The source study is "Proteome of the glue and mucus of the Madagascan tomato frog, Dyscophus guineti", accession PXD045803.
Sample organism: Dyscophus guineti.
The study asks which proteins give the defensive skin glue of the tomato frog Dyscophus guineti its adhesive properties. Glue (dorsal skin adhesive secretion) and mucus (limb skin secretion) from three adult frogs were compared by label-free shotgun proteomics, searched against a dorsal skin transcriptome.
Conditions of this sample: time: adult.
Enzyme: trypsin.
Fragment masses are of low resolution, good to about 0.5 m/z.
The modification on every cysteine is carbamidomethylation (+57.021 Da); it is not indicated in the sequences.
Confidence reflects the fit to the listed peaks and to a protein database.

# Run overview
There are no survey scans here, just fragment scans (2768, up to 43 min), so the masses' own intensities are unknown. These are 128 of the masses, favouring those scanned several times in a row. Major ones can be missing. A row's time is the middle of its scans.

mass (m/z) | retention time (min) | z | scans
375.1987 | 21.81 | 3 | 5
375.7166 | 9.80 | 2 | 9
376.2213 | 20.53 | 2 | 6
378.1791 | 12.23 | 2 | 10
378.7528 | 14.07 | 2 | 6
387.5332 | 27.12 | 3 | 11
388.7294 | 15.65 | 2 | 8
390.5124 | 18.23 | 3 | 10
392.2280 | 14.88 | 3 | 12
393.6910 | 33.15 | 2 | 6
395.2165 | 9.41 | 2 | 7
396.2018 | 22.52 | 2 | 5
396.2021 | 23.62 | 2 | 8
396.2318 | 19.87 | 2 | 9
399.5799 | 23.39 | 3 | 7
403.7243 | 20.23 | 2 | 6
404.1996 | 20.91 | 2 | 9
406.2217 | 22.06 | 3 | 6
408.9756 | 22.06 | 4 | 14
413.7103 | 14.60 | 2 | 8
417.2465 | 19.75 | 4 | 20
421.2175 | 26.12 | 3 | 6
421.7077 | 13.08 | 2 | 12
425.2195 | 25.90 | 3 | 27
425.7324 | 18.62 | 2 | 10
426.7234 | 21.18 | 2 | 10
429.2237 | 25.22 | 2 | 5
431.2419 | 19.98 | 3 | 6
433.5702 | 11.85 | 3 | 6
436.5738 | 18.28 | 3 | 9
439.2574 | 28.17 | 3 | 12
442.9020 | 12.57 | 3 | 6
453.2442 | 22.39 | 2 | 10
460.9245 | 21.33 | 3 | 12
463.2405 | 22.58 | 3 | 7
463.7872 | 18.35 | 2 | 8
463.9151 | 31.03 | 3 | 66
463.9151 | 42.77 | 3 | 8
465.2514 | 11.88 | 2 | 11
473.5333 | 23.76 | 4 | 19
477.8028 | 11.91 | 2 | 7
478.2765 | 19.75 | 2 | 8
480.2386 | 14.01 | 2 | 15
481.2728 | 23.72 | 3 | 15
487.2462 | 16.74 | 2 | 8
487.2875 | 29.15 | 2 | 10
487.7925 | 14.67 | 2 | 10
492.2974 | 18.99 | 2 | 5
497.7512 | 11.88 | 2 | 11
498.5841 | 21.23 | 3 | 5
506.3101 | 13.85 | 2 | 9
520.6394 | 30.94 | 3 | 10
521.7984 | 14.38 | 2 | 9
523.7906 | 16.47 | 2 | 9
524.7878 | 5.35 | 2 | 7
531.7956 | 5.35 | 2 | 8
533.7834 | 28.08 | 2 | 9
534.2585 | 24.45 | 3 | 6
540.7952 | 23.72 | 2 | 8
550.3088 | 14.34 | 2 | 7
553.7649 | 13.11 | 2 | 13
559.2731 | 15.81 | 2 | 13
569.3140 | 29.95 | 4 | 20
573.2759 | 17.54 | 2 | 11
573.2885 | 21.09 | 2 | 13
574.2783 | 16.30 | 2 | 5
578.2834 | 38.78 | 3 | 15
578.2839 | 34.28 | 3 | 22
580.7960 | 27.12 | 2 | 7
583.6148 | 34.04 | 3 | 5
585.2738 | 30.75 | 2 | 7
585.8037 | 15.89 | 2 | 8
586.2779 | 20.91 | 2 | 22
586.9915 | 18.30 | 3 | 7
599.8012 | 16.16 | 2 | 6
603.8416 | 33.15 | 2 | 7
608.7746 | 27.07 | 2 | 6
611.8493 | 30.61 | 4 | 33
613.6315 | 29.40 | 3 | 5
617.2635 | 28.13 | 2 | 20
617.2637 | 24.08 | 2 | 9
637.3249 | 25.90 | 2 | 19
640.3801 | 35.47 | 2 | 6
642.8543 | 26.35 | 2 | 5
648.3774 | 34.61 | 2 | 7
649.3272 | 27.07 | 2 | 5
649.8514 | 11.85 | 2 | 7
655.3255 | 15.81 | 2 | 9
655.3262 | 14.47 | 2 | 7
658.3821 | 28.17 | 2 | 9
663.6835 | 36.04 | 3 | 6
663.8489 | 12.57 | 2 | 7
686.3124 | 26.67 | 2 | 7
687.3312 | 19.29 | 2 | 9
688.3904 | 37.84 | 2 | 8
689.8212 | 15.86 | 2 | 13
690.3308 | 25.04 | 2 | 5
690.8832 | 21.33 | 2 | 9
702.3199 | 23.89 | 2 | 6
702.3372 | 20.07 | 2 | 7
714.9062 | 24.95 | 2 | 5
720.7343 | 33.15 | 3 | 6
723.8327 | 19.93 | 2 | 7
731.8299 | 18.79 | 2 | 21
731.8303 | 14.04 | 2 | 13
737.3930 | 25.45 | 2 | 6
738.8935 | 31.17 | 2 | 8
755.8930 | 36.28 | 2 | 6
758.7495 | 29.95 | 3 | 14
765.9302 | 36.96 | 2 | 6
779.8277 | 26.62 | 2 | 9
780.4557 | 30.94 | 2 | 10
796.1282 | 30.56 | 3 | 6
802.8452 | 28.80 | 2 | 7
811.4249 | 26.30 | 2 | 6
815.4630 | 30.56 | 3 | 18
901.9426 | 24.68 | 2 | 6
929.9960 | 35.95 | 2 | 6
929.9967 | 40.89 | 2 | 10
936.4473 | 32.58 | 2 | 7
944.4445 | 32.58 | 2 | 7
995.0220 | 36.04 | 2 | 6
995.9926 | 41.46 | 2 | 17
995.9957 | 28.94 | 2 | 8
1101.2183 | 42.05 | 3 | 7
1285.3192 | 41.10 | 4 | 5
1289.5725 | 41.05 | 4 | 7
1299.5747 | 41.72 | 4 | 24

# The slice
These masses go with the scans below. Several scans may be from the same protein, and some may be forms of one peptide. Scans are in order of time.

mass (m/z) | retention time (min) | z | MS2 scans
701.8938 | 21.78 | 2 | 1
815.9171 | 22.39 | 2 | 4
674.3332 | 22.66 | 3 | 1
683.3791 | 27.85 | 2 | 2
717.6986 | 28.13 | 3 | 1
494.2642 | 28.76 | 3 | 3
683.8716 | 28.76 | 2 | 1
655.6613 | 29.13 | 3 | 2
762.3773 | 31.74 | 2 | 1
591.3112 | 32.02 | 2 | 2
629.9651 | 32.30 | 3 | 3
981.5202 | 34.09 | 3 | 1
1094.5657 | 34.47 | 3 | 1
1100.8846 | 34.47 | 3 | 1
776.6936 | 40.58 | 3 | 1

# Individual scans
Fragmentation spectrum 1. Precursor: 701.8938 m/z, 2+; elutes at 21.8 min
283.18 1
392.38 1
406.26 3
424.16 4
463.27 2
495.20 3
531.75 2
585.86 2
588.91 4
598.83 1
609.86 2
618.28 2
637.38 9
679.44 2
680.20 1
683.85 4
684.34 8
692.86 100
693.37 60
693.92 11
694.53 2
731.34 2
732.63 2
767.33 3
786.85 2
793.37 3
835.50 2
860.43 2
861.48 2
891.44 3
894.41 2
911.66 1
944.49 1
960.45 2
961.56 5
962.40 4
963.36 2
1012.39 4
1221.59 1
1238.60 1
Rank 1: EPSKTELLVTGTK (confidence 99%)
Protein: PRIT domain-containing protein (A0AAU7BBB6, Dyscophus guineti)
Peak identities:
406.26  y4
424.16  b4-18
588.91  y11^2
618.28  y6
637.38  y12^2
692.86  precursor-18^2
731.34  y7
767.33  b7-18
961.56  y9

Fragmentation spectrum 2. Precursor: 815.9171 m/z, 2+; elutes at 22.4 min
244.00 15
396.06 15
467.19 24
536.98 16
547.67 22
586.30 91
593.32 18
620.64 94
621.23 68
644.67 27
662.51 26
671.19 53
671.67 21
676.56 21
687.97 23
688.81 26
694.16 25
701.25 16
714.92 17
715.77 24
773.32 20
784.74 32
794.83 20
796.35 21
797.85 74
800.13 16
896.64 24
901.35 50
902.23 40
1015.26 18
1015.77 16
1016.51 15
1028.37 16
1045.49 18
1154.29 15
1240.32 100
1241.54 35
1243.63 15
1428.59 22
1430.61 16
Rank 1: TTSTPEITVDGERPK (confidence 99%)
Protein: PRIT domain-containing protein (A0AAU7BBB6, Dyscophus guineti)
Peak identities:
244.00  y2
586.30  y5
620.64  y11^2
671.19  y12^2
701.25  y6
714.92  y13^2
800.13  y7
901.35  y8
1045.49  b10
1240.32  y11
1428.59  y13

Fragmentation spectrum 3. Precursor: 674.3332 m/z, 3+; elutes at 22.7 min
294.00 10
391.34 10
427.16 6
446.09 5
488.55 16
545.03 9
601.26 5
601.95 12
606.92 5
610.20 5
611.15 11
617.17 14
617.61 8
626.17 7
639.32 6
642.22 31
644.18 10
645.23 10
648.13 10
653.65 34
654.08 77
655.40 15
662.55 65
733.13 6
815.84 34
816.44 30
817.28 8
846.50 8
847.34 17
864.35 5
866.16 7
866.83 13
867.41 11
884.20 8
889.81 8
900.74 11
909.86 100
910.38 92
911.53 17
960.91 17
Rank 1: TTSTPEITVDGERPKDM(+15.99)K (confidence 90%)
Protein: PRIT domain-containing protein (A0AAU7BBB6, Dyscophus guineti)
Peak identities:
294.00  y2
391.34  b4
617.17  b6
815.84  y14^2
864.35  b16^2
866.83  y15^2
909.86  y16^2
960.91  y17^2

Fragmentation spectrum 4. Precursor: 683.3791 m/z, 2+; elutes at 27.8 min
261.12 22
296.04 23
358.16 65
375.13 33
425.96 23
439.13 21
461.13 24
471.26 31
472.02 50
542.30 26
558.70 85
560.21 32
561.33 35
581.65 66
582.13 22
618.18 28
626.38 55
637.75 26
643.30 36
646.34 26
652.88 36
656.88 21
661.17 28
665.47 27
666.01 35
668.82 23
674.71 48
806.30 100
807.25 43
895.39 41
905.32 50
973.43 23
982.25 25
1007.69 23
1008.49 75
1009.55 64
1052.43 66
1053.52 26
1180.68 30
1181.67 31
Rank 1: GKQFVTSFLPNK (confidence 99%)
Protein: PRIT domain-containing protein (A0AAU7BBB6, Dyscophus guineti)
Peak identities:
261.12  y2
296.04  b3-18
358.16  y3
461.13  b4
471.26  y4
542.30  b5-18
560.21  b5
618.18  y5
643.30  b6-18
661.17  b6
674.71  precursor-18^2
806.30  y7
807.25  y7 iso1
895.39  b8
905.32  y8
1008.49  b9
1052.43  y9
1053.52  y9 iso1
1180.68  y10

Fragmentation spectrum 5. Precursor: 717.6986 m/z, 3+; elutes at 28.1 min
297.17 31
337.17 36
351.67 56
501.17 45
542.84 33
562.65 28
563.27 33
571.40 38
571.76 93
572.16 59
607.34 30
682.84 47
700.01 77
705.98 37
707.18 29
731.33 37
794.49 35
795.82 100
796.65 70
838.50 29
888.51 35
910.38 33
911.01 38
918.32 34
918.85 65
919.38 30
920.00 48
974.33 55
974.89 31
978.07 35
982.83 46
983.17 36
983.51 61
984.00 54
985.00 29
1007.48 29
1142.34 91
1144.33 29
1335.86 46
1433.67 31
Rank 1: GKEFVTSFLPNNN(+0.98)NKEPSK (confidence 20%); GKEFVTSFLPNNNN(+0.98)KEPSK (confidence 20%); GKEFVTSFLPN(+0.98)NNNKEPSK (confidence 15%); GKEFVTSFLPNN(+0.98)NNKEPSK (confidence 15%); something unlisted (confidence 30%)
Protein: PRIT domain-containing protein (A0AAU7BBB6, Dyscophus guineti), if the peptide is right
Peak identities, assuming the first:
297.17  b3-18
351.67  y6^2
562.65  y10-18^2
571.76  y10^2
731.33  b7-18
795.82  y14^2
911.01  b16^2
918.85  y16^2
983.51  y17^2

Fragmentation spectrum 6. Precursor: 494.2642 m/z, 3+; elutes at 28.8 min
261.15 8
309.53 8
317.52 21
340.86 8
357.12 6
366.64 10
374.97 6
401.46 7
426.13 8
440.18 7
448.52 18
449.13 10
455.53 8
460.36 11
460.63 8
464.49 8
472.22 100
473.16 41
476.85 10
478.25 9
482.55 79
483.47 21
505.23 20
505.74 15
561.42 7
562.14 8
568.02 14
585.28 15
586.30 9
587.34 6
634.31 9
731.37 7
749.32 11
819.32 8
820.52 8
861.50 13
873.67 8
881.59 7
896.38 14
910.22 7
Rank 1: GKEFVTSFLPNNK (confidence 99%)
Protein: PRIT domain-containing protein (A0AAU7BBB6, Dyscophus guineti)
Peak identities:
261.15  y2
357.12  y3-18
448.52  b8^2
460.63  y8^2
472.22  y4
473.16  y4 iso1
505.23  b9^2
561.42  b5
585.28  y5
731.37  b7-18
749.32  b7
819.32  y7
896.38  b8

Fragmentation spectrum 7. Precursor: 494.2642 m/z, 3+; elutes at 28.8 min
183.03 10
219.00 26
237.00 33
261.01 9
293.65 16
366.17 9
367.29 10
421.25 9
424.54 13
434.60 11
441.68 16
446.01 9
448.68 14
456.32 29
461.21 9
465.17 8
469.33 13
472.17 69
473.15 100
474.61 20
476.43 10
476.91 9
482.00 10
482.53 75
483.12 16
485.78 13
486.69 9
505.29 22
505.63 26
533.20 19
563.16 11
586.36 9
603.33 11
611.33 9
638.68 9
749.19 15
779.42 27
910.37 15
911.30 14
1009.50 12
Same precursor as scan 6 and at about the same time. The peaks in common include scan 6's b7, b8^2, b9^2, y2 and y4.
Rank 1: GKEFVTSFLPNNK (confidence 90%)
Protein: PRIT domain-containing protein (A0AAU7BBB6, Dyscophus guineti)
Peak identities:
237.00  y4^2
261.01  y2
448.68  b8^2
461.21  y8^2
472.17  y4
505.63  b9^2
749.19  b7
1009.50  b9

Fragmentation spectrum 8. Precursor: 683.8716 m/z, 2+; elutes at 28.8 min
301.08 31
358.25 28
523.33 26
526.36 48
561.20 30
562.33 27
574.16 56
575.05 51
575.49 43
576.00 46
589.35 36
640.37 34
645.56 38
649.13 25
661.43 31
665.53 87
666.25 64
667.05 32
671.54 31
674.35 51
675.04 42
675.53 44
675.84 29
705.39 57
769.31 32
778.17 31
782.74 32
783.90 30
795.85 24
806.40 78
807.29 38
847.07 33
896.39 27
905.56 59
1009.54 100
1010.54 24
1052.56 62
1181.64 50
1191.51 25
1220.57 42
Compared with scan 4, the neutral mass is about 0.98 Da heavier. The peaks in common include scan 4's y3, y7, y8 and y9.
Rank 1: GKQ(+0.98)FVTSFLPNK (confidence 99%)
Protein: PRIT domain-containing protein (A0AAU7BBB6, Dyscophus guineti)
Peak identities:
358.25  y3
561.20  b5
675.04  precursor-18^2
705.39  y6
806.40  y7
807.29  y7 iso1
896.39  b8
905.56  y8
1009.54  b9
1010.54  b9 iso1
1052.56  y9
1181.64  y10
1220.57  b11

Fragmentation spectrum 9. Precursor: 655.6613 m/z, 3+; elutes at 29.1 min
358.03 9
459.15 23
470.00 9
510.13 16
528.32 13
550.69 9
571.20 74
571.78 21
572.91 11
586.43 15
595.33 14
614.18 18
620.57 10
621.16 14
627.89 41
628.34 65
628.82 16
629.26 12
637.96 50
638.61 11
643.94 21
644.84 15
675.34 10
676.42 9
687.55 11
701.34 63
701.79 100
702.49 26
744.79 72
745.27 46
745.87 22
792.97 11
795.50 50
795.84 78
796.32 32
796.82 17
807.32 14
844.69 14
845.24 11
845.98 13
Rank 1: EFVTSFLPNNNNKEPSK (confidence 90%)
Protein: PRIT domain-containing protein (A0AAU7BBB6, Dyscophus guineti)
Peak identities:
459.15  b4-18
571.20  y10^2
627.89  y11^2
701.79  y12^2
744.79  y13^2
795.84  y14^2
845.24  y15^2

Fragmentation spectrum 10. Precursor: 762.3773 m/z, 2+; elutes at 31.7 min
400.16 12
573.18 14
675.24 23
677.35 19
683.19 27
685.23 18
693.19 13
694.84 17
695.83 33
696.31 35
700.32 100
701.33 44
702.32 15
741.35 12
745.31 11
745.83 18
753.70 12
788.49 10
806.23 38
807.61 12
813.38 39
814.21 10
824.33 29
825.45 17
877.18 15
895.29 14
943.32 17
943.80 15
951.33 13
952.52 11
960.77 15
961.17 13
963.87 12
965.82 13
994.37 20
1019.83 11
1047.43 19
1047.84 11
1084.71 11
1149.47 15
Rank 1: EFVTSFLPNNNNK (confidence 90%)
Protein: PRIT domain-containing protein (A0AAU7BBB6, Dyscophus guineti)
Peak identities:
693.19  b6-18
700.32  y6
701.33  y6 iso1
813.38  y7
814.21  y7 iso1
824.33  b7
825.45  b7 iso1
1047.43  y9
1149.47  b10

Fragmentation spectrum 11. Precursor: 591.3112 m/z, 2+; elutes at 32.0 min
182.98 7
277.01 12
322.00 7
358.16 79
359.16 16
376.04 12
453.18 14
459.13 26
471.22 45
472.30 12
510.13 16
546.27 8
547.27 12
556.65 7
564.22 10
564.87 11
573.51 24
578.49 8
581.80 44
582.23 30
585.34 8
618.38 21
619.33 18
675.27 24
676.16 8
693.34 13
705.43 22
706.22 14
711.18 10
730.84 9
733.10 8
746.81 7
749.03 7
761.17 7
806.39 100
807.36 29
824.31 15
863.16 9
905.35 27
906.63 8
Against scan 8, the neutral mass is about 185.12 Da lighter. Recurring here: scan 8's y3, y6, y7 and y8. Shifted by that mass: that scan's b5 to 376.04 (b3 here), b8 to 711.18 (b6 here), b9 to 824.31 (b7 here).
Rank 1: Q(+0.98)FVTSFLPNK (confidence 95%)
Protein: PRIT domain-containing protein (A0AAU7BBB6, Dyscophus guineti)
Peak identities:
277.01  b2
358.16  y3
376.04  b3
453.18  y4-18 or y8^2
459.13  b4-18
471.22  y4
472.30  y4 iso1
546.27  b5-18
547.27  b5-17
564.22  b5
582.23  precursor-18^2
618.38  y5
693.34  b6-18
705.43  y6
711.18  b6
806.39  y7
824.31  b7
905.35  y8

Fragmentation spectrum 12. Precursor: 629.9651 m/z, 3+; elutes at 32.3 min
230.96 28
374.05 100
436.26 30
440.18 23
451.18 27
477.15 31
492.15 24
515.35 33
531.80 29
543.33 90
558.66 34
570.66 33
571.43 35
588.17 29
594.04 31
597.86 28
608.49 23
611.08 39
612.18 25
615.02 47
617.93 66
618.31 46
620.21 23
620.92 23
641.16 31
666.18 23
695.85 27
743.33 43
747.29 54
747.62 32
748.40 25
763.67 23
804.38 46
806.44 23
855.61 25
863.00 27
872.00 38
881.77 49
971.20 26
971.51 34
Rank 1: EYYVM(+15.99)TPALGPPNEYK (confidence 90%)
Protein: PRIT domain-containing protein (A0AAU7BBB6, Dyscophus guineti)
Peak identities:
571.43  b10^2
594.04  y11^2
611.08  b11-18^2
620.21  b11^2
747.29  y6
804.38  y7
971.51  b8

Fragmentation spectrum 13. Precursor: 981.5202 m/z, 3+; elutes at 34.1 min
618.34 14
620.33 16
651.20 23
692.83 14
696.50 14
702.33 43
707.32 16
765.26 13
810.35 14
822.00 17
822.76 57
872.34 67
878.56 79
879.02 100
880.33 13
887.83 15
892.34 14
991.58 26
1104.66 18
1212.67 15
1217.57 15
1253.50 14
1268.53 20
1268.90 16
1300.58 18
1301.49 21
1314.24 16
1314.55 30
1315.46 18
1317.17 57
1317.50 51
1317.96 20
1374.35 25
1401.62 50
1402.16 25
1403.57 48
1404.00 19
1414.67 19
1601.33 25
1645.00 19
Rank 1: VPIPPEVGSEPVVIKSPSDITVMSSSYK (confidence 90%)
Protein: PRIT domain-containing protein (A0AAU7BBB6, Dyscophus guineti)
Peak identities:
702.33  y6
707.32  b14^2
765.26  y14^2
822.00  y15^2
878.56  y25^3
1217.57  y11
1268.53  y24^2
1300.58  b13
1314.55  y12
1315.46  y12 iso1
1317.17  y25^2 or b26^2
1401.62  y13

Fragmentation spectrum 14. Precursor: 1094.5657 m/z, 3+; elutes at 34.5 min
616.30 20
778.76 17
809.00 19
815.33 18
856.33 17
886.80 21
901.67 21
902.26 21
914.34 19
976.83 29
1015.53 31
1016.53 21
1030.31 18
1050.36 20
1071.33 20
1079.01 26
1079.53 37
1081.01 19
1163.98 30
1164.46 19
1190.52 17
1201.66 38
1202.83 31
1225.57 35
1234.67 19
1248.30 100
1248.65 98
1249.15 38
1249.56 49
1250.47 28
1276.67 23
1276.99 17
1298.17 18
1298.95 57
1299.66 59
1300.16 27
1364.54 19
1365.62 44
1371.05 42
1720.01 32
Rank 1: EYYVMTPALGPPNEYKQVSVISQAAPTTVK (confidence 90%)
Protein: PRIT domain-containing protein (A0AAU7BBB6, Dyscophus guineti)
Peak identities:
616.30  y6
778.76  y15^2
815.33  y8
856.33  a7
902.26  y9
1015.53  y10
1016.53  y10 iso1
1030.31  y19^2
1050.36  b9-18
1079.53  y20^2
1163.98  y22^2
1190.52  b21^2
1201.66  y12
1202.83  y12 iso1
1248.30  y24^2
1298.17  b23^2
1298.95  y25^2
1364.54  y26^2
1720.01  y16

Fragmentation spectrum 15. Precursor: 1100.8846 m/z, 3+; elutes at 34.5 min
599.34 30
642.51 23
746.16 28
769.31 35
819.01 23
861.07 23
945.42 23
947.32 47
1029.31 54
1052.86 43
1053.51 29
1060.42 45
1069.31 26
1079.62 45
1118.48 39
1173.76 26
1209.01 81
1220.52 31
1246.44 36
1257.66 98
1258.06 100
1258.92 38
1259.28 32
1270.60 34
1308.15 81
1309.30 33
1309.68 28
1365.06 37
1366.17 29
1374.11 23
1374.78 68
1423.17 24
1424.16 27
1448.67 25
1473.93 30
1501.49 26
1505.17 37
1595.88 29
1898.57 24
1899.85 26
Rank 1: EYYVMTPALGAPDQYKQVSVISDEAPTTVK (confidence 90%)
Protein: PRIT domain-containing protein (A0AAU7BBB6, Dyscophus guineti)
Peak identities:
947.32  y9
1052.86  y19^2
1060.42  y10
1173.76  y22^2
1209.01  y23^2
1246.44  y12
1258.06  y24^2
1308.15  y25^2
1374.11  y26^2
1423.17  y27^2
1473.93  y14
1505.17  y28^2

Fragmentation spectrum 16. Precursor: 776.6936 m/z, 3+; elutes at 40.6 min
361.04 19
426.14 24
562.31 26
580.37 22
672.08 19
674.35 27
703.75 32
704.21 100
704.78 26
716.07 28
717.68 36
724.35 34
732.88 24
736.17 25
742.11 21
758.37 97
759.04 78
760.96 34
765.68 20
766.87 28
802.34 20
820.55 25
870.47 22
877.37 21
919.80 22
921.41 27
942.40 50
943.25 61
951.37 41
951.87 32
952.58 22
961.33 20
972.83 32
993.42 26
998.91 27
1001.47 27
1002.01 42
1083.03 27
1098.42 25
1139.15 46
Rank 1: YYVPSHSSPPNSDTAYVM(+15.99)APK selected as M+1 (confidence 75%); YYVPSHSSPPNSDTAYVMAP(+15.99)K selected as M+1 (confidence 15%)
Same sequence; the site is what is uncertain.
Protein: PRIT domain-containing protein (A0AAU7BBB6, Dyscophus guineti)
Peak identities, assuming the first:
426.14  b3
704.21  y13^2
724.35  y6
766.87  b14^2
802.34  b15^2
921.41  b8
951.37  y18^2
993.42  y9-18
1001.47  y19^2 or b9-17
1098.42  y10

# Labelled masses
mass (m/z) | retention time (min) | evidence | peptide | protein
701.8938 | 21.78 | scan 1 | EPSKTELLVTGTK | PRIT domain-containing protein (A0AAU7BBB6)
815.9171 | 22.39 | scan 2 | TTSTPEITVDGERPK | PRIT domain-containing protein (A0AAU7BBB6)
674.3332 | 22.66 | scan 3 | TTSTPEITVDGERPKDM(+15.99)K | PRIT domain-containing protein (A0AAU7BBB6)
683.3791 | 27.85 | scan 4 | GKQFVTSFLPNK | PRIT domain-containing protein (A0AAU7BBB6)
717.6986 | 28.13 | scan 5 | GKEFVTSFLPNNN(+0.98)NKEPSK (only a guess) | PRIT domain-containing protein (A0AAU7BBB6), if the peptide is right
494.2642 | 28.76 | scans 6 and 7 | GKEFVTSFLPNNK | PRIT domain-containing protein (A0AAU7BBB6)
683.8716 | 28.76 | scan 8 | GKQ(+0.98)FVTSFLPNK | PRIT domain-containing protein (A0AAU7BBB6)
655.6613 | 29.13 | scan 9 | EFVTSFLPNNNNKEPSK | PRIT domain-containing protein (A0AAU7BBB6)
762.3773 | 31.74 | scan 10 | EFVTSFLPNNNNK | PRIT domain-containing protein (A0AAU7BBB6)
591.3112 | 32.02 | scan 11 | Q(+0.98)FVTSFLPNK | PRIT domain-containing protein (A0AAU7BBB6)
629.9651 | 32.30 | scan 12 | EYYVM(+15.99)TPALGPPNEYK | PRIT domain-containing protein (A0AAU7BBB6)
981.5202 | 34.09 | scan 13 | VPIPPEVGSEPVVIKSPSDITVMSSSYK | PRIT domain-containing protein (A0AAU7BBB6)
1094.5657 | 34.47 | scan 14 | EYYVMTPALGPPNEYKQVSVISQAAPTTVK | PRIT domain-containing protein (A0AAU7BBB6)
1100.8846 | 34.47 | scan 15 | EYYVMTPALGAPDQYKQVSVISDEAPTTVK | PRIT domain-containing protein (A0AAU7BBB6)
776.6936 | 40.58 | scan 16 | YYVPSHSSPPNSDTAYVM(+15.99)APK selected as M+1 (site uncertain) | PRIT domain-containing protein (A0AAU7BBB6)

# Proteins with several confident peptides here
- Scans 1, 2, 3, 4, 6, 7, 8, 9, 10, 11, 12, 13, 14, 15 and 16: 13 peptides of PRIT domain-containing protein (A0AAU7BBB6, Dyscophus guineti). These scans cover residues 104-129, 202-231, 312-332, 424-441, 946-958, 1002-1029, 2004-2015 and 2104-2133 of its 3243 residues. Scan 5 may belong here too.